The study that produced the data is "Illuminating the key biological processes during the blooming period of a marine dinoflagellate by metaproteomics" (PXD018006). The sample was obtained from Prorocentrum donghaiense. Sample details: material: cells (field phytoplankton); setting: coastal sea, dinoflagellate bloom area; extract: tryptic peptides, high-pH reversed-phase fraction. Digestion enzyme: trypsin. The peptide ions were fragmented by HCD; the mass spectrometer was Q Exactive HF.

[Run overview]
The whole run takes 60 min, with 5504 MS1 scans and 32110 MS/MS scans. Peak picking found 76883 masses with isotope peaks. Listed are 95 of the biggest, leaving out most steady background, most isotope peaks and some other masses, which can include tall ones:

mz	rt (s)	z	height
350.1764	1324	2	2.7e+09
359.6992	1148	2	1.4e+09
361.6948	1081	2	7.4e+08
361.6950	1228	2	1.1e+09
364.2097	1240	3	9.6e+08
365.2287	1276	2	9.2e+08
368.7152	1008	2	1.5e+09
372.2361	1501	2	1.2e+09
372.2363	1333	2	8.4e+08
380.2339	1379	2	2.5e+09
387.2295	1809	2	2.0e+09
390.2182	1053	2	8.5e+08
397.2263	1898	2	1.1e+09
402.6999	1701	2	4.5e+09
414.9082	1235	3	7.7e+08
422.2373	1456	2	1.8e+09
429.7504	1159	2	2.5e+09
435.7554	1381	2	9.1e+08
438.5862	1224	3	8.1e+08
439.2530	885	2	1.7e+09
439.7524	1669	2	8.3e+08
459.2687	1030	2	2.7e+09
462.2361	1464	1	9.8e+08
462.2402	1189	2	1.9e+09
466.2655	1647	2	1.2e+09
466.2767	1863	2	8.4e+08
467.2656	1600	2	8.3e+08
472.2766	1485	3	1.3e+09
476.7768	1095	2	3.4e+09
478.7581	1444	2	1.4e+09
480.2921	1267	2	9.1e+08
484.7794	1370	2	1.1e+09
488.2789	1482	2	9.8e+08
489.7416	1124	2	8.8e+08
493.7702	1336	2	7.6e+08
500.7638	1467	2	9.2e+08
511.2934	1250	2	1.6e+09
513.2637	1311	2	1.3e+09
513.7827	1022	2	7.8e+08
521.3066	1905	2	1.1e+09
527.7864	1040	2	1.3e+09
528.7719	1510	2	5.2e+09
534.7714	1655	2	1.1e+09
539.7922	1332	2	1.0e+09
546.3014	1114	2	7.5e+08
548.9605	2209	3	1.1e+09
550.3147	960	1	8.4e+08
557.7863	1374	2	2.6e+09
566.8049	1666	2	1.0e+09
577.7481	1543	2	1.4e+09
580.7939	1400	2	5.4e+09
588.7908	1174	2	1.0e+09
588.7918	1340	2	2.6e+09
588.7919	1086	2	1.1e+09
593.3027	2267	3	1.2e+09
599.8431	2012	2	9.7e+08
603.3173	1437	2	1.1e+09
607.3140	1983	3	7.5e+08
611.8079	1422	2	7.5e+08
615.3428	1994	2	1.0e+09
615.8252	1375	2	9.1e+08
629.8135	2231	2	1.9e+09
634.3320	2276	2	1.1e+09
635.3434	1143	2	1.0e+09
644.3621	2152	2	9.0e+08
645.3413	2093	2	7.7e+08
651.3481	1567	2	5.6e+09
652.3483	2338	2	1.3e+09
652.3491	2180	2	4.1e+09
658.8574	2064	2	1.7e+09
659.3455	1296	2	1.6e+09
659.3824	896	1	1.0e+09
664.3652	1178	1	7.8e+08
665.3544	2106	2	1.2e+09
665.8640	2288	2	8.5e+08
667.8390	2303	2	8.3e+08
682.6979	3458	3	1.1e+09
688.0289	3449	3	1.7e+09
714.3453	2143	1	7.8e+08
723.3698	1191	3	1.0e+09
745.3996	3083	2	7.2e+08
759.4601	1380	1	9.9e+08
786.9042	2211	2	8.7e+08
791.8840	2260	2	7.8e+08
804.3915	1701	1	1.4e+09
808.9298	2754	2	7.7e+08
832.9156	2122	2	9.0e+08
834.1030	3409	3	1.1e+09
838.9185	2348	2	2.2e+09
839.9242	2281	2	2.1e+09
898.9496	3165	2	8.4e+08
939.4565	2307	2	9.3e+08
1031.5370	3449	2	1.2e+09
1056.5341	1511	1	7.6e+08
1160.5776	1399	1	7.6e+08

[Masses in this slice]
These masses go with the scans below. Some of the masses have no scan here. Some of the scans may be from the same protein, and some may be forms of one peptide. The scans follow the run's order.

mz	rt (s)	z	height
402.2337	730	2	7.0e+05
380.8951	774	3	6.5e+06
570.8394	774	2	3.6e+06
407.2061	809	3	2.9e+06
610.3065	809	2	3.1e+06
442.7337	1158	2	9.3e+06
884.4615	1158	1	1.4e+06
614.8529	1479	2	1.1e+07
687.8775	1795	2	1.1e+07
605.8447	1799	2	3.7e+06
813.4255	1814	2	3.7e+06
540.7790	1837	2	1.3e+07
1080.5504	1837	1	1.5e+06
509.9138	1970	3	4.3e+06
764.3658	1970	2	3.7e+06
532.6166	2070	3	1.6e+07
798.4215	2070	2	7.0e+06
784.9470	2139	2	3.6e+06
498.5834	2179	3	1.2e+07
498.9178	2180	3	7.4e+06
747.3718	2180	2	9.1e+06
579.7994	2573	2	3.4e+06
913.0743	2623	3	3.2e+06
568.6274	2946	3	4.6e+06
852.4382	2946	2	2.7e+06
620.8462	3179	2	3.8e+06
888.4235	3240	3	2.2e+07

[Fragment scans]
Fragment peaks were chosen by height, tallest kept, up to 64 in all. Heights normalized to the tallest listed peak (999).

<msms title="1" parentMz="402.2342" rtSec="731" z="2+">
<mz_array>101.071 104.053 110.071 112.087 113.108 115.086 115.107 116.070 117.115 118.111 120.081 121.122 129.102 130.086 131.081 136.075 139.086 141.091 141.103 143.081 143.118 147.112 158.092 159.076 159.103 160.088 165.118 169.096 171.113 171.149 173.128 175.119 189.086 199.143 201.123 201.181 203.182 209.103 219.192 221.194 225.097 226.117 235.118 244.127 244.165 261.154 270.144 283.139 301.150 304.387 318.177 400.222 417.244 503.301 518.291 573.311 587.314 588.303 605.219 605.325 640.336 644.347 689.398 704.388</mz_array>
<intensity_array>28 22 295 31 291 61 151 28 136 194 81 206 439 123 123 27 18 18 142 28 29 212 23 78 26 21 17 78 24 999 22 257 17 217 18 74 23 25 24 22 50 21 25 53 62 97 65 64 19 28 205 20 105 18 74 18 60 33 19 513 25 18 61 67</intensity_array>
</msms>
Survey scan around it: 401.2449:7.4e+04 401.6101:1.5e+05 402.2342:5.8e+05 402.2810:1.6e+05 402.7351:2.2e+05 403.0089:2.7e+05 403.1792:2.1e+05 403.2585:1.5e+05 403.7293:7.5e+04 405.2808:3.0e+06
Top candidate: VVSTVGNK - 0.99
Peak annotations:
- 129.102: y1-H2O
- 130.086: y1-NH3
- 147.112: y1
- 171.149: a2
- 173.128: internal-TV-CO
- 189.086: internal-ST
- 199.143: b2
- 201.123: internal-TV
- 244.127: y2-NH3
- 261.154: y2
- 301.150: y3-NH3
- 318.177: y3
- 400.222: y4-NH3
- 417.244: y4
- 518.291: y5
- 587.314: y6-H2O
- 588.303: y6-NH3
- 605.325: y6
- 704.388: y7

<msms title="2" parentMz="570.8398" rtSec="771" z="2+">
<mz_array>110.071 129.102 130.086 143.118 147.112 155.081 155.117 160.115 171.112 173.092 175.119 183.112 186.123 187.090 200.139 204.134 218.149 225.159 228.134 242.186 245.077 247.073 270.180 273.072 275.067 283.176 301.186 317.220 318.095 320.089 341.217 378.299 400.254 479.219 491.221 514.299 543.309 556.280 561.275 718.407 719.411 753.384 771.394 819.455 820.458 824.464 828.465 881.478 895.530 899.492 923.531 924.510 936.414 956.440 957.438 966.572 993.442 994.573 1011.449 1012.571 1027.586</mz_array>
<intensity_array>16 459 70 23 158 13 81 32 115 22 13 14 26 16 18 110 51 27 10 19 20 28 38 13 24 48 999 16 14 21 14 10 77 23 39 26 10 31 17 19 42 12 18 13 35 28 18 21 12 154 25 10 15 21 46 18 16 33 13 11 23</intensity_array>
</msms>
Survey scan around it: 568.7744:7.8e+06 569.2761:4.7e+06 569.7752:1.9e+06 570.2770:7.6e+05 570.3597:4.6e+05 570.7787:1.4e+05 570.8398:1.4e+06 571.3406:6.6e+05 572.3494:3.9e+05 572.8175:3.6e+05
Top candidate: IKAERPEVAK - 0.99
Peak annotations:
- 129.102: y1-H2O
- 130.086: y1-NH3
- 147.112: y1
- 200.139: y2-H2O
- 218.149: y2
- 225.159: b2-NH3
- 242.186: b2
- 317.220: y3
- 514.299: y9 2+
- 543.309: y5
- 824.464: b7
- 828.465: y7
- 881.478: y8-H2O
- 895.530: a8
- 899.492: y8
- 923.531: b8
- 966.572: a9
- 994.573: b9
- 1027.586: y9

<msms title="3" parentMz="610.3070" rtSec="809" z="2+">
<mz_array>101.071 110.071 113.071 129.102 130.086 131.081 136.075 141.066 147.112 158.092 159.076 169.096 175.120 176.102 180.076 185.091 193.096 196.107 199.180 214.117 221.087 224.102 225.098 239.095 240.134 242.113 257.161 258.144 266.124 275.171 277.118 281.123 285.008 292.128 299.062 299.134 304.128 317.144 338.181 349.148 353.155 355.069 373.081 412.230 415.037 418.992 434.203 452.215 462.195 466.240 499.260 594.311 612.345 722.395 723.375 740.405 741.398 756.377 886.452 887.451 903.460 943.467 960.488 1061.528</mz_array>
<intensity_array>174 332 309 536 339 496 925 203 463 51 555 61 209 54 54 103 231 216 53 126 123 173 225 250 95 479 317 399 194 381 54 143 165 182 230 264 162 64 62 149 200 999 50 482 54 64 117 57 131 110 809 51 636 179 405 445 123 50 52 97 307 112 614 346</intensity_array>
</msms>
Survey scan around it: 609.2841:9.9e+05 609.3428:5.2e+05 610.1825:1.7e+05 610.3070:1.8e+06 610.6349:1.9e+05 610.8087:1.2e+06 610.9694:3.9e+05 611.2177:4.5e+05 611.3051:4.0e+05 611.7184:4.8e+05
Top candidate: GTTGYQISHQK - 0.99
Peak annotations:
- 101.071: immonium Q
- 110.071: immonium H
- 129.102: y1-H2O
- 130.086: y1-NH3
- 131.081: a2
- 136.075: immonium Y
- 141.066: b2-H2O
- 147.112: y1
- 159.076: b2
- 225.098: internal-SH
- 242.113: b3-H2O
- 257.161: y2-H2O
- 258.144: y2-NH3
- 266.124: internal-HQ
- 275.171: y2
- 292.128: internal-YQ
- 299.134: b4-H2O
- 317.144: b4
- 338.181: internal-ISH
- 349.148: internal-GYQ
- 353.155: internal-SHQ
- 412.230: y3
- 462.195: b5-H2O
- 466.240: internal-QISH
- 499.260: y4
- 612.345: y5
- 722.395: y6-H2O
- 723.375: y6-NH3
- 740.405: y6
- 903.460: y7
- 943.467: y8-NH3
- 960.488: y8
- 1061.528: y9

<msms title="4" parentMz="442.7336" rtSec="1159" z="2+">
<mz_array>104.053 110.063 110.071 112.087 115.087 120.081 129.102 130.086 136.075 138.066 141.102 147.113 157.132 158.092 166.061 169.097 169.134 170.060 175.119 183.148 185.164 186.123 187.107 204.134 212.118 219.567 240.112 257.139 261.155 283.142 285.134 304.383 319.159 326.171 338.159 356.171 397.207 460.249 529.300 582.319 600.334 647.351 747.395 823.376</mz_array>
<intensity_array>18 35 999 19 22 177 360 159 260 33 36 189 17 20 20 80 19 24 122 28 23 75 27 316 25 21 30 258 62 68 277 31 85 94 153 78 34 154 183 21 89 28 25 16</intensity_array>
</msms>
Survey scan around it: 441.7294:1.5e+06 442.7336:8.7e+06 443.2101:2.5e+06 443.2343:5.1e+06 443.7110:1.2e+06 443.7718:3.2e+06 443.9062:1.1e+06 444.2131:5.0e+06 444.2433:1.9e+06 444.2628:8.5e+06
Top candidate: HFAPLDGK - 0.99
Peak annotations:
- 110.071: immonium H
- 120.081: immonium F
- 129.102: y1-H2O
- 130.086: y1-NH3
- 141.102: internal-AP-CO
- 147.113: y1
- 169.097: internal-AP
- 186.123: y2-H2O
- 187.107: y2-NH3
- 204.134: y2
- 257.139: a2
- 285.134: b2
- 319.159: y3
- 326.171: internal-PLD
- 338.159: b3-H2O
- 356.171: b3
- 397.207: internal-APLD
- 529.300: y5
- 582.319: y6-H2O
- 600.334: y6

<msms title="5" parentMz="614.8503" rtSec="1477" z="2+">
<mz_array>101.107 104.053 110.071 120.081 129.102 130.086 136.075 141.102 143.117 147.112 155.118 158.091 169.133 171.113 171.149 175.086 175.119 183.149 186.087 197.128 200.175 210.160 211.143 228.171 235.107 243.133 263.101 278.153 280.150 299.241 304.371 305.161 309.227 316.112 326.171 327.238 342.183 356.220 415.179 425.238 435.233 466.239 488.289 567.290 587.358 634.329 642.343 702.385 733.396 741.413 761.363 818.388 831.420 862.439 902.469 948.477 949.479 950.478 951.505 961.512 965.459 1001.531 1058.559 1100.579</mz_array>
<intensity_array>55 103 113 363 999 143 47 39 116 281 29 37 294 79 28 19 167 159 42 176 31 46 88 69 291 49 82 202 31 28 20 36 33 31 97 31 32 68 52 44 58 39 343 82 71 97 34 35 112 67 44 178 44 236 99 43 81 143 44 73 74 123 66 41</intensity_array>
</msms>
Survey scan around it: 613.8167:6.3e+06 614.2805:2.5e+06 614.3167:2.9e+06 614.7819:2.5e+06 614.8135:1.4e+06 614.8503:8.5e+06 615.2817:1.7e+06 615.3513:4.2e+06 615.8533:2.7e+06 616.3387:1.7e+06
Top candidate: KVVAEDVPLMK - 0.75
Peak annotations:
- 101.107: a1
- 104.053: immonium M
- 129.102: y1-H2O
- 130.086: y1-NH3
- 147.112: y1
- 200.175: a2
- 210.160: b2-H2O
- 211.143: b2-NH3
- 228.171: b2
- 278.153: y2
- 299.241: a3
- 309.227: b3-H2O
- 316.112: internal-AED
- 327.238: b3
- 342.183: internal-PLM
- 415.179: internal-VAED
- 425.238: internal-DVPL
- 488.289: y4
- 587.358: y5
- 642.343: b6
- 702.385: y6
- 741.413: b7
- 831.420: y7
- 902.469: y8
- 1001.531: y9

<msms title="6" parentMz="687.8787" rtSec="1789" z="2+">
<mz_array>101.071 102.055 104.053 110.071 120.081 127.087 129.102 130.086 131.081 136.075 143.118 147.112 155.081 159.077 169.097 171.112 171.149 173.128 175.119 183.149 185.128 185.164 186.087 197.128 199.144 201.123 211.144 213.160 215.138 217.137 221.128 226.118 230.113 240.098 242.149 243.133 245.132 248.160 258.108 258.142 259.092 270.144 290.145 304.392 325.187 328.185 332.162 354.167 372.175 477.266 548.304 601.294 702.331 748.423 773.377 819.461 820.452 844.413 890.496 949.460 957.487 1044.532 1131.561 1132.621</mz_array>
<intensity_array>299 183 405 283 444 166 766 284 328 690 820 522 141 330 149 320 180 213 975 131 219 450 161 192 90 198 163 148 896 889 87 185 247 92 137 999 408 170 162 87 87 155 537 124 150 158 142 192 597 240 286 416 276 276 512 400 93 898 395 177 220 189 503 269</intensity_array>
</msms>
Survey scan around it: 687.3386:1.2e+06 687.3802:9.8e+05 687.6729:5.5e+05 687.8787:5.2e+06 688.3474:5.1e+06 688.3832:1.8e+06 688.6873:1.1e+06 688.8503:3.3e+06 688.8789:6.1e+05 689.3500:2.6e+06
Top candidate: IEELAASIATQTK - 0.75
Peak annotations:
- 101.071: immonium Q
- 102.055: immonium E
- 129.102: y1-H2O
- 130.086: y1-NH3
- 147.112: y1
- 215.138: a2
- 230.113: internal-AAS
- 243.133: b2
- 248.160: y2
- 354.167: b3-H2O
- 372.175: b3
- 477.266: y4
- 548.304: y5
- 748.423: y7
- 819.461: y8
- 890.496: y9
- 1132.621: y11

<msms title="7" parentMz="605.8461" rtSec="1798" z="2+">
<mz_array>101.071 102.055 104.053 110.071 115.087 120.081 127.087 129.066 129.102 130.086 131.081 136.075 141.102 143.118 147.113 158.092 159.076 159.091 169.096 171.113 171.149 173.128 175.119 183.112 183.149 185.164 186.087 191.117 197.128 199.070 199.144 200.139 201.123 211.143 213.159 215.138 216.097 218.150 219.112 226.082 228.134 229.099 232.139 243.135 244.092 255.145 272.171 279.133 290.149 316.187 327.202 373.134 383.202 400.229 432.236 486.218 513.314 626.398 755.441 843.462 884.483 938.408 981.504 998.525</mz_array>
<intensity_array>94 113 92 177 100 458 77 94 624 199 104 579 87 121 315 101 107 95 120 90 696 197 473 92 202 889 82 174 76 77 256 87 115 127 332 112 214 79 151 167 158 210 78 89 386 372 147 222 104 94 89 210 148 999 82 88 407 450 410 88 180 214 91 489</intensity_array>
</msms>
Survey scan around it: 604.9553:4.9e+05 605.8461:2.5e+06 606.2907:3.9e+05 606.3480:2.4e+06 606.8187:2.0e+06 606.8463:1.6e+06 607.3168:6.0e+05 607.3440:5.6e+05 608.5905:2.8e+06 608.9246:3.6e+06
Top candidate: LVNEELLPAGR - 0.90
Peak annotations:
- 102.055: immonium E
- 158.092: y1-NH3
- 175.119: y1
- 185.164: a2
- 213.159: b2
- 232.139: y2
- 327.202: b3
- 373.134: internal-NEE
- 383.202: y4-NH3
- 400.229: y4
- 486.218: internal-NEEL
- 513.314: y5
- 626.398: y6
- 755.441: y7
- 884.483: y8
- 981.504: y9-NH3
- 998.525: y9

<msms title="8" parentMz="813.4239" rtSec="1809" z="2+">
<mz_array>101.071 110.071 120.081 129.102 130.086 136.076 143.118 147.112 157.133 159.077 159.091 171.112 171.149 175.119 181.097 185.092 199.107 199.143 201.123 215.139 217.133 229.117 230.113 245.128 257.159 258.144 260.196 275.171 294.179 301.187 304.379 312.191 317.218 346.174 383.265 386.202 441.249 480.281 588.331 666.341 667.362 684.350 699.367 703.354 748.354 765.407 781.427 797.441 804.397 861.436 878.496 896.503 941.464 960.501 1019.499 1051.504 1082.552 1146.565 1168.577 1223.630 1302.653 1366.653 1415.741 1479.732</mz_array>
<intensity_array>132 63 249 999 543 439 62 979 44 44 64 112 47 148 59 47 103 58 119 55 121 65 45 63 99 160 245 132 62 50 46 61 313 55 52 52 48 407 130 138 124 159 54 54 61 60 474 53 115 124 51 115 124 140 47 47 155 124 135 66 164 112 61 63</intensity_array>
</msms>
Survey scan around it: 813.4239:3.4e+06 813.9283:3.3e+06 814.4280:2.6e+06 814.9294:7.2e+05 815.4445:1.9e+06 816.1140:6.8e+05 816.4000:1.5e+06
Top candidate: LDSE(me)M(ox)K(me)IVGEYGLK - 0.85
Peak annotations:
- 129.102: y1-H2O
- 130.086: y1-NH3
- 136.076: immonium Y
- 143.118: internal-GL-CO
- 147.112: y1
- 171.112: internal-GL
- 201.123: a2
- 229.117: b2
- 260.196: y2
- 317.218: y3
- 480.281: y4
- 666.341: y6
- 684.350: b6-CH4SO
- 699.367: y12 2+
- 748.354: b6
- 765.407: y7
- 781.427: parent-CH4SO 2+
- 797.441: b7-CH4SO
- 861.436: b7
- 878.496: y8
- 896.503: b8-CH4SO
- 960.501: b8
- 1146.565: b10
- 1302.653: b12-CH4SO
- 1366.653: b12
- 1415.741: b13-CH4SO
- 1479.732: b13

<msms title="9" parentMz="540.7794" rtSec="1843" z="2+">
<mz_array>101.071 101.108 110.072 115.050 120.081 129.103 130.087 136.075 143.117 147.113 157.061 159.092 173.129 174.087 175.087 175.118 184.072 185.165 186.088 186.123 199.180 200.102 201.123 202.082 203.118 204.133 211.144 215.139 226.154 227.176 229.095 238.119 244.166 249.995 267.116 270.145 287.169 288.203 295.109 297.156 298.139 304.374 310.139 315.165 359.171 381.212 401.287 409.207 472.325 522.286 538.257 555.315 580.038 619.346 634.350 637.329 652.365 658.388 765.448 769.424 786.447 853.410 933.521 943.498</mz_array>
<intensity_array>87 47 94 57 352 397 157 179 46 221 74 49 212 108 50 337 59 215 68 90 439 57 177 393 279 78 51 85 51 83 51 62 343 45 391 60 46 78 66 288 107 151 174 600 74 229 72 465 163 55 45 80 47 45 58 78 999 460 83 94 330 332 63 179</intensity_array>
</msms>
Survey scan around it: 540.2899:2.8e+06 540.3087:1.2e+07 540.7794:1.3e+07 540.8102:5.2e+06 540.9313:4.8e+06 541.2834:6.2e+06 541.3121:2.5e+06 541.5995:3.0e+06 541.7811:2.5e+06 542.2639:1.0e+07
Top candidate: M(ox)FQGEALLR - 0.99
Peak annotations:
- 101.071: immonium Q
- 120.081: immonium F
- 175.118: y1
- 267.116: a2
- 288.203: y2
- 295.109: b2
- 359.171: b3-CH4SO
- 401.287: y3
- 472.325: y4
- 658.388: y6
- 769.424: y7-NH3
- 786.447: y7
- 933.521: y8

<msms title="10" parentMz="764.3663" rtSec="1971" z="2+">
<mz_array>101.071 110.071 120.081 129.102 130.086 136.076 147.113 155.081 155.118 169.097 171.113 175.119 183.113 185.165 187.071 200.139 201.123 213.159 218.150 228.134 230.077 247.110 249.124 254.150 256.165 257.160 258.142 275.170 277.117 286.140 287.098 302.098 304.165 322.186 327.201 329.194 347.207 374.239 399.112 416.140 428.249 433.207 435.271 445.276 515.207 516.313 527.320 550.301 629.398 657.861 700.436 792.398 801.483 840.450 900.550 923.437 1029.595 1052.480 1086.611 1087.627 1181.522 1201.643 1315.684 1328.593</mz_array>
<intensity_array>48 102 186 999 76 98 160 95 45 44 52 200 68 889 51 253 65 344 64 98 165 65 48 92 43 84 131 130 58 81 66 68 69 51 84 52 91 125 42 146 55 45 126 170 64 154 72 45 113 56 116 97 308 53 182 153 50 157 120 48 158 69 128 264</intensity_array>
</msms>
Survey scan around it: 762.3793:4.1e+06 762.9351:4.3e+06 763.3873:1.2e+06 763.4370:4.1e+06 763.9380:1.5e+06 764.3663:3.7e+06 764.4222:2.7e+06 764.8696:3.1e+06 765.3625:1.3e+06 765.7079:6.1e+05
Top candidate: AKFEEMNQDLFR - 0.99
Peak annotations:
- 101.071: immonium Q
- 120.081: immonium F
- 175.119: y1
- 183.113: b2-NH3
- 200.139: b2
- 322.186: y2
- 329.194: b3-H2O
- 347.207: b3
- 435.271: y3
- 550.301: y4
- 792.398: y6
- 923.437: y7
- 1052.480: y8
- 1181.522: y9
- 1328.593: y10

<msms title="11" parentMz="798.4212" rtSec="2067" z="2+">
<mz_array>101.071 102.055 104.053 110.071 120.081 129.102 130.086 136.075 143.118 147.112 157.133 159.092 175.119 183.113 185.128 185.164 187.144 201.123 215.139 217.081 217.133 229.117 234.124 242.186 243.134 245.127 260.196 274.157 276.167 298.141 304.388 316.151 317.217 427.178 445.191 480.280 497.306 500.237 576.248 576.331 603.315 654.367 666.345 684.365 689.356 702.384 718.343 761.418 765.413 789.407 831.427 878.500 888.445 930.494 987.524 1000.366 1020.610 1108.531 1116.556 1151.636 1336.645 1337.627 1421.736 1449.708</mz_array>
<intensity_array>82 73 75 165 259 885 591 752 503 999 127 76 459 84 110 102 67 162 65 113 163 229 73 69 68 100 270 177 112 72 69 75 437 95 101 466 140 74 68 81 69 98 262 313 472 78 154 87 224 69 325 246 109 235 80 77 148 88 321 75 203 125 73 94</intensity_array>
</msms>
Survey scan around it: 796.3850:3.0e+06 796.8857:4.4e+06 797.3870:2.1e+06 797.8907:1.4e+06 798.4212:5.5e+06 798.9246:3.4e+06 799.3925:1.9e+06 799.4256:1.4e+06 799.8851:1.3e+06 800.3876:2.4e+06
Compared with scan 8, the neutral mass is about 30.01 Da lighter. Shared peaks include scan 8's b2, y1, y2, y3, y4, y6, y7 and y8. Shifted by that mass: that scan's b6 to 718.343, b7 to 831.427, b8 to 930.494, b10 to 1116.556, b12 to 1336.645.
Top candidate: LDSEMK(me)IVGEYGLK - 0.90
Peak annotations:
- 102.055: immonium E
- 104.053: immonium M
- 129.102: y1-H2O
- 130.086: y1-NH3
- 136.075: immonium Y
- 147.112: y1
- 201.123: a2
- 217.081: internal-SE
- 229.117: b2
- 242.186: y2-H2O
- 260.196: y2
- 274.157: internal-MK(me)
- 298.141: b3-H2O
- 316.151: b3
- 317.217: y3
- 427.178: b4-H2O
- 445.191: b4
- 480.280: y4
- 576.331: y10 2+
- 666.345: y6
- 684.365: y12 2+
- 718.343: b6
- 765.413: y7
- 789.407: parent-H2O 2+
- 831.427: b7
- 878.500: y8
- 930.494: b8
- 987.524: b9
- 1020.610: y9
- 1116.556: b10
- 1151.636: y10
- 1336.645: b12
- 1421.736: a13
- 1449.708: b13

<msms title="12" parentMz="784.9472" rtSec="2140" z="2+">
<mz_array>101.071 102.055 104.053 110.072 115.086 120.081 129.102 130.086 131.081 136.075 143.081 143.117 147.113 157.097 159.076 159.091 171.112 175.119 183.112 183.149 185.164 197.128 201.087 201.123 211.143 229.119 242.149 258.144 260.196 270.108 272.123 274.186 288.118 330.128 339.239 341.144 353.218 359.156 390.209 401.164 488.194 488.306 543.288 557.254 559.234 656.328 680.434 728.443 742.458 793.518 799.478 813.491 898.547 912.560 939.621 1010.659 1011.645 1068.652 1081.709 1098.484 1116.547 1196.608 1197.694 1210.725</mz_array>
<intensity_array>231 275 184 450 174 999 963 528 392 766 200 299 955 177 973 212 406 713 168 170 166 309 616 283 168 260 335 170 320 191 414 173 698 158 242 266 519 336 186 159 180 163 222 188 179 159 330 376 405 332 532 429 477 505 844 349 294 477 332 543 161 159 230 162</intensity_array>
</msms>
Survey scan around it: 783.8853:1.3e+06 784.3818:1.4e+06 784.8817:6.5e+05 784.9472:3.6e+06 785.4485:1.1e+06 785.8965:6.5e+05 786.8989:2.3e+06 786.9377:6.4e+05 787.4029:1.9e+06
Top candidate: no peptide assigned

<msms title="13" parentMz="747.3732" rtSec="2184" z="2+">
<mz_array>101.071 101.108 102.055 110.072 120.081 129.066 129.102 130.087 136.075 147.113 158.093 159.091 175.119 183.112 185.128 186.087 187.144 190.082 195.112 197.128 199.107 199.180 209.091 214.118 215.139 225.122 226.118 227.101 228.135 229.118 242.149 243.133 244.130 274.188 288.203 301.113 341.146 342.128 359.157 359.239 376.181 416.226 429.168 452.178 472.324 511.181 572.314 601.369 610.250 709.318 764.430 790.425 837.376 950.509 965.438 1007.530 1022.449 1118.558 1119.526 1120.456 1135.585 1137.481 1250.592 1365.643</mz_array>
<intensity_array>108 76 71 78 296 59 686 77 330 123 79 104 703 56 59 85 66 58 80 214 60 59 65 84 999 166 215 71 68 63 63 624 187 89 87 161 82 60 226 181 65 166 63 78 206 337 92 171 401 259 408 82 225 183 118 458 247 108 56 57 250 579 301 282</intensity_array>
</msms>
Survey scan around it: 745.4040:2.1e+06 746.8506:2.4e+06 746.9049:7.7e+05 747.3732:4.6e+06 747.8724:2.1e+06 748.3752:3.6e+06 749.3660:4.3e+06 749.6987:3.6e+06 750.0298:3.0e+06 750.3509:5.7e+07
Top candidate: KDDQGWYEIALR - 0.99
Peak annotations:
- 101.071: immonium Q
- 101.108: a1
- 102.055: immonium E
- 136.075: immonium Y
- 158.093: y1-NH3
- 159.091: immonium W
- 175.119: y1
- 226.118: b2-H2O
- 227.101: b2-NH3
- 244.130: b2
- 288.203: y2
- 301.113: internal-DQG
- 341.146: b3-H2O
- 342.128: b3-NH3
- 359.157: b3
- 359.239: y3
- 472.324: y4
- 601.369: y5
- 764.430: y6
- 950.509: y7
- 1007.530: y8
- 1118.558: y9-NH3
- 1135.585: y9
- 1365.643: y11

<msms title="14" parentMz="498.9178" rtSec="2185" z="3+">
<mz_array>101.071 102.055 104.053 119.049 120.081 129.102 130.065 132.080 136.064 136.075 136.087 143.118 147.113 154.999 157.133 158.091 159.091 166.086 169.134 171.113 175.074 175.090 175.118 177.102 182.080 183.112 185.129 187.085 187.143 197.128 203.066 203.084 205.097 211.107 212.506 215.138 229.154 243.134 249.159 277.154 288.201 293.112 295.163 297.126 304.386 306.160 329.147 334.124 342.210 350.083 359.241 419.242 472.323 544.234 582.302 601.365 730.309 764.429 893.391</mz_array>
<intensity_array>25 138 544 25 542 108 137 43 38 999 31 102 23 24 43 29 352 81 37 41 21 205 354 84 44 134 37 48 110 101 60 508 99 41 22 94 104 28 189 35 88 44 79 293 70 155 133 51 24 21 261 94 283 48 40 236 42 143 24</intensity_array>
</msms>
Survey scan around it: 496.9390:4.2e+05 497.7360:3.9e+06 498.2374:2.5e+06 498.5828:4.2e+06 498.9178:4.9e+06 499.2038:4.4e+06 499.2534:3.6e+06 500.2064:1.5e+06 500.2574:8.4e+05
Top candidate: KDDQGWYEIALR isolated at M+1 - 0.99
Peak annotations:
- 101.071: immonium Q
- 102.055: immonium E
- 136.075: immonium Y
- 158.091: y1-NH3
- 159.091: immonium W
- 175.118: y1
- 288.201: y2
- 342.210: y3-NH3
- 359.241: y3
- 472.323: y4
- 544.234: b5
- 601.365: y5
- 730.309: b6
- 764.429: y6

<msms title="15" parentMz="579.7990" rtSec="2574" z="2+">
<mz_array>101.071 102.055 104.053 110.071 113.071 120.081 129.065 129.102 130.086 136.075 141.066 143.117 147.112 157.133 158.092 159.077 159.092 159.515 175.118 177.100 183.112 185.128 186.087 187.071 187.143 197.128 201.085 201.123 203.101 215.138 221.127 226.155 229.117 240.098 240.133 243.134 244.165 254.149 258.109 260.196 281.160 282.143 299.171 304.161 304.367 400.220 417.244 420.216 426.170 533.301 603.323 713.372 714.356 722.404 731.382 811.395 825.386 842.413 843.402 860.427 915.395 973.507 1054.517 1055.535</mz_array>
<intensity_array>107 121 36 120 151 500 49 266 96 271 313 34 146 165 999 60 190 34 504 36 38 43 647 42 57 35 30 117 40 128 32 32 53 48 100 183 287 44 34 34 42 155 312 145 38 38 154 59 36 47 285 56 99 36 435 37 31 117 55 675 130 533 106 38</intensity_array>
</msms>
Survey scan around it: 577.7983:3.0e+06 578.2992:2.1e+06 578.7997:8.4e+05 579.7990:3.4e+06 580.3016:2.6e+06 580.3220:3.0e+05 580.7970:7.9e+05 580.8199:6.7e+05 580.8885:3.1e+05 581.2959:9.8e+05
Top candidate: NALEQWLER - 0.99
Peak annotations:
- 101.071: immonium Q
- 102.055: immonium E
- 157.133: internal-AL-CO
- 158.092: a2
- 159.092: immonium W
- 175.118: y1
- 185.128: internal-AL
- 186.087: b2
- 215.138: internal-LE-CO
- 240.098: internal-EQ-H2O
- 243.134: internal-LE
- 258.109: internal-EQ
- 281.160: b3-H2O
- 282.143: b3-NH3
- 299.171: b3
- 304.161: y2
- 400.220: y3-NH3
- 417.244: y3
- 603.323: y4
- 713.372: y5-H2O
- 714.356: y5-NH3
- 731.382: y5
- 842.413: y6-H2O
- 843.402: y6-NH3
- 860.427: y6
- 973.507: y7

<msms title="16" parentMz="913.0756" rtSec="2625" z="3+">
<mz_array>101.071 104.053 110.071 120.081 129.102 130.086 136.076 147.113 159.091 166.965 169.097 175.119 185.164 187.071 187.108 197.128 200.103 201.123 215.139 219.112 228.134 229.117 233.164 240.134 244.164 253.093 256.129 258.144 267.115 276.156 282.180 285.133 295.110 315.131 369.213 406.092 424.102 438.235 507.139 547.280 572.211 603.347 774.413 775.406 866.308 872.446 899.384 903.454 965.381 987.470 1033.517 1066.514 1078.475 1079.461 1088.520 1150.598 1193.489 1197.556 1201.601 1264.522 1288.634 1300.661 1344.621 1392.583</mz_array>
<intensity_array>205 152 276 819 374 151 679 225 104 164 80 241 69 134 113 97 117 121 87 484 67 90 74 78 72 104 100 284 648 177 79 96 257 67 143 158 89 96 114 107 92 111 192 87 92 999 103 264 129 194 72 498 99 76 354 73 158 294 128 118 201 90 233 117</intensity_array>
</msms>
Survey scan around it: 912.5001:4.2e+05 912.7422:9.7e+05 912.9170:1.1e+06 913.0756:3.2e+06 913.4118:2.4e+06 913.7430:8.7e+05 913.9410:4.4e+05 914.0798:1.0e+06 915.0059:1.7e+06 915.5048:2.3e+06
Top candidate: YMATM(ox)HDVLDAQFMYENLRDEK isolated at M+1 - 0.70; alternatively YMSTMHDVLDAQFMYENLRDEK isolated at M+1 - 0.25; alternatively YMATMH(ox)DVLDAQFMYENLRDEK isolated at M+1 - 0.05
Peak annotations under the best match:
- 101.071: immonium Q
- 104.053: immonium M
- 110.071: immonium H
- 120.081: immonium F
- 129.102: y1-H2O
- 130.086: y1-NH3
- 136.076: immonium Y
- 147.113: y1
- 187.071: internal-DA
- 200.103: internal-AQ
- 201.123: internal-LD-CO
- 228.134: internal-NL
- 229.117: internal-LD
- 253.093: internal-HD
- 258.144: y2-H2O
- 267.115: a2
- 276.156: y2
- 295.110: b2
- 315.131: internal-DAQ
- 547.280: y4
- 774.413: y6
- 866.308: b7
- 903.454: y7
- 965.381: b8
- 1066.514: y8
- 1078.475: b9
- 1193.489: b10
- 1197.556: y9
- 1264.522: b11
- 1344.621: y10
- 1392.583: b12

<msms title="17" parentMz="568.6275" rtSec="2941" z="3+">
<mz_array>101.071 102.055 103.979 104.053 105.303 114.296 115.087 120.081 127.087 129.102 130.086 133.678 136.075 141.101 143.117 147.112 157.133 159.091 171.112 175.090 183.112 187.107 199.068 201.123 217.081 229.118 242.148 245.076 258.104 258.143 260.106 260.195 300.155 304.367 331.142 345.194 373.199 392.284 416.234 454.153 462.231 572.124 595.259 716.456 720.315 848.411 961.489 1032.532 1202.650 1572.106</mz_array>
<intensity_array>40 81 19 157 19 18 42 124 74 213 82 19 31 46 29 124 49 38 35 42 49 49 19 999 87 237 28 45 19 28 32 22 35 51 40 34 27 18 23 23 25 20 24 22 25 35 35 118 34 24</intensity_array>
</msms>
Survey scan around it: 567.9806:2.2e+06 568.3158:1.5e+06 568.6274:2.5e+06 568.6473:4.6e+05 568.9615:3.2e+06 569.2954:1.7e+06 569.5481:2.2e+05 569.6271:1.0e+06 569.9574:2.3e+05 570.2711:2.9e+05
Top candidate: DLAAMGIALKEEWEK - 0.99
Peak annotations:
- 102.055: immonium E
- 104.053: immonium M
- 129.102: y1-H2O
- 130.086: y1-NH3
- 143.117: internal-GI-CO
- 147.112: y1
- 159.091: immonium W
- 171.112: internal-GI
- 201.123: a2
- 229.118: b2
- 242.148: internal-GIA
- 258.143: y2-H2O
- 260.106: internal-AMG
- 300.155: b3
- 331.142: internal-AAMG
- 462.231: y3
- 720.315: y5
- 848.411: y6
- 961.489: y7
- 1032.532: y8
- 1202.650: y10

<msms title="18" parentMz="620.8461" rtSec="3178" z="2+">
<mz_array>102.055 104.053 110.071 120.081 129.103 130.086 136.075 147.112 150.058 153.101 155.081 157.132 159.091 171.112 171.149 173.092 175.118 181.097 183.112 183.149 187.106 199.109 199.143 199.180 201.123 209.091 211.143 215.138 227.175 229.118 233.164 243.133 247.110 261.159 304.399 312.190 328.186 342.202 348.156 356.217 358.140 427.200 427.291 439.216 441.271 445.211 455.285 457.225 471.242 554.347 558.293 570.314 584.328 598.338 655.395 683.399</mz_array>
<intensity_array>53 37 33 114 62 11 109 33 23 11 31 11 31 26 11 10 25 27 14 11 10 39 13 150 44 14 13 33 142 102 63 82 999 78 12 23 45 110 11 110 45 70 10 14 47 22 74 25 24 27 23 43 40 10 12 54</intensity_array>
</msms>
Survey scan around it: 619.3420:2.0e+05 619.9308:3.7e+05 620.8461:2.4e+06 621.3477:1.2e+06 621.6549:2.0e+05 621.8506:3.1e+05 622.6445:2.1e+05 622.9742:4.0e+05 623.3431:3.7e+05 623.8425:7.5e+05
Top candidate: ILEVVELPTPM - 0.99
Peak annotations:
- 102.055: immonium E
- 104.053: immonium M
- 150.058: y1
- 171.112: internal-PT-CO
- 171.149: internal-VV-CO
- 181.097: internal-PT-H2O
- 183.149: internal-LP-CO
- 199.109: internal-PT
- 199.143: internal-VV
- 199.180: a2
- 201.123: internal-EV-CO
- 211.143: internal-LP
- 215.138: internal-LE-CO
- 227.175: b2
- 229.118: internal-EV
- 243.133: internal-LE
- 247.110: y2
- 312.190: internal-LPT
- 328.186: internal-EVV
- 342.202: internal-LEV
- 348.156: y3
- 356.217: b3
- 427.200: y4-H2O
- 427.291: a4
- 441.271: internal-LEVV
- 445.211: y4
- 455.285: b4
- 457.225: internal-EVVE
- 558.293: y5
- 655.395: a6
- 683.399: b6

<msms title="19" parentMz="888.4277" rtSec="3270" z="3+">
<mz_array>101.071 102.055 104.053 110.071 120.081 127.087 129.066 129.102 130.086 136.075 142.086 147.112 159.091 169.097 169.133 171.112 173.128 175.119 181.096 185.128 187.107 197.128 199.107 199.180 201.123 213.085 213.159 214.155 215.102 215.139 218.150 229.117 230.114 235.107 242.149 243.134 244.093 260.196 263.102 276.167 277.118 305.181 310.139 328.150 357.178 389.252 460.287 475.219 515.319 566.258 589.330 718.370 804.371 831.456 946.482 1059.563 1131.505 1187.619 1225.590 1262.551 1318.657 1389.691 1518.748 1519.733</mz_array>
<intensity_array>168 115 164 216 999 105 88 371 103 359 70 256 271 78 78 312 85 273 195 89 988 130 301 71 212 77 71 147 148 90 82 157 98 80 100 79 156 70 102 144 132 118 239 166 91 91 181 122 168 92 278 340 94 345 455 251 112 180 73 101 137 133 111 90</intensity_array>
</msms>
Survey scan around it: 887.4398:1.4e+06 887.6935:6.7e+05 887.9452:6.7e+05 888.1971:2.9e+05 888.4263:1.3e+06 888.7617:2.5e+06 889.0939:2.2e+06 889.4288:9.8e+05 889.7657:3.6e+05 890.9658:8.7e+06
Top candidate: unknown

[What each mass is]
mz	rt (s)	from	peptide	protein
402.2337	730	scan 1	VVSTVGNK	Uncharacterized protein (A0ABN9WG47)
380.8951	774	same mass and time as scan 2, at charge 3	IKAERPEVAK	HMG box domain-containing protein (A0ABN9WWG5)
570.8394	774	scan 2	IKAERPEVAK	HMG box domain-containing protein (A0ABN9WWG5)
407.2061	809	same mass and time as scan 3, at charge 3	GTTGYQISHQK	Uncharacterized protein (A0ABN9WG47)
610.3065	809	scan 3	GTTGYQISHQK	Uncharacterized protein (A0ABN9WG47)
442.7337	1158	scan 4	HFAPLDGK	Uncharacterized protein (A0ABN9WG47)
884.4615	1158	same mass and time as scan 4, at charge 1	HFAPLDGK	Uncharacterized protein (A0ABN9WG47)
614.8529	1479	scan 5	KVVAEDVPLMK (uncertain)	-
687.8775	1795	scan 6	IEELAASIATQTK (uncertain)	-
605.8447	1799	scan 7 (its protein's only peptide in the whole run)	LVNEELLPAGR	Glutathione transferase (A0ABN9UZG6) (rests on one peptide)
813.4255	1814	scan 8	LDSE(me)M(ox)K(me)IVGEYGLK	Small ribosomal subunit protein uS4 N-terminal domain-containing protein (A0ABN9Y6P8)
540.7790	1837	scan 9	M(ox)FQGEALLR	Small ribosomal subunit protein uS4 N-terminal domain-containing protein (A0ABN9Y6P8)
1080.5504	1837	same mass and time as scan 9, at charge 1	M(ox)FQGEALLR	Small ribosomal subunit protein uS4 N-terminal domain-containing protein (A0ABN9Y6P8)
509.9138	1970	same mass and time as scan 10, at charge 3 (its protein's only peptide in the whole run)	AKFEEMNQDLFR	Heat shock protein 70 (A0ABN9XKC9) (rests on one peptide)
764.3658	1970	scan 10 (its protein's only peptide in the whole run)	AKFEEMNQDLFR	Heat shock protein 70 (A0ABN9XKC9) (rests on one peptide)
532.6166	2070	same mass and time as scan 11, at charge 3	LDSEMK(me)IVGEYGLK	Small ribosomal subunit protein uS4 N-terminal domain-containing protein (A0ABN9Y6P8)
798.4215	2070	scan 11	LDSEMK(me)IVGEYGLK	Small ribosomal subunit protein uS4 N-terminal domain-containing protein (A0ABN9Y6P8)
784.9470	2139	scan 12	unassigned	-
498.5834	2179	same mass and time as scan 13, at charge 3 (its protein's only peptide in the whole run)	KDDQGWYEIALR	Uncharacterized protein (A0ABN9W341) (rests on one peptide)
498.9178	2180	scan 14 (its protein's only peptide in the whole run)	KDDQGWYEIALR isolated at M+1	Uncharacterized protein (A0ABN9W341) (rests on one peptide)
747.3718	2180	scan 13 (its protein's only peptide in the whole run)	KDDQGWYEIALR	Uncharacterized protein (A0ABN9W341) (rests on one peptide)
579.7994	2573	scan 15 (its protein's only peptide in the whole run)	NALEQWLER	Uncharacterized protein (A0ABN9PM22) (rests on one peptide)
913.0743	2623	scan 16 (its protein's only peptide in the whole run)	YMATM(ox)HDVLDAQFMYENLRDEK isolated at M+1 (uncertain)	J domain-containing protein (A0ABN9YCC0), if the peptide is right (rests on one peptide)
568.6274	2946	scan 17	DLAAMGIALKEEWEK	HMG box domain-containing protein (A0ABN9WWG5)
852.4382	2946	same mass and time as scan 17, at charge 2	DLAAMGIALKEEWEK	HMG box domain-containing protein (A0ABN9WWG5)
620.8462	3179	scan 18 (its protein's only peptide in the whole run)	ILEVVELPTPM	NAD(P)(+)--arginine ADP-ribosyltransferase (A0ABN9QY30) (rests on one peptide)
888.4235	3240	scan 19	unassigned	-

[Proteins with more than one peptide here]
- Scans 1, 3 and 4: 3 peptides of Uncharacterized protein (PCOR1329_LOCUS65953, A0ABN9WG47, Prorocentrum cordatum). These scans cover residues 324-331 and 348-366 of its 2474 residues.
- Scans 2 and 17: 2 peptides of HMG box domain-containing protein (PCOR1329_LOCUS71191, A0ABN9WWG5, Prorocentrum cordatum). These scans cover residues 823-847 of its 1036 residues.
- Scans 8, 9 and 11: 2 peptides of Small ribosomal subunit protein uS4 N-terminal domain-containing protein (PCOR1329_LOCUS82982, A0ABN9Y6P8, Prorocentrum cordatum). These scans cover residues 26-39 and 72-80 of its 775 residues.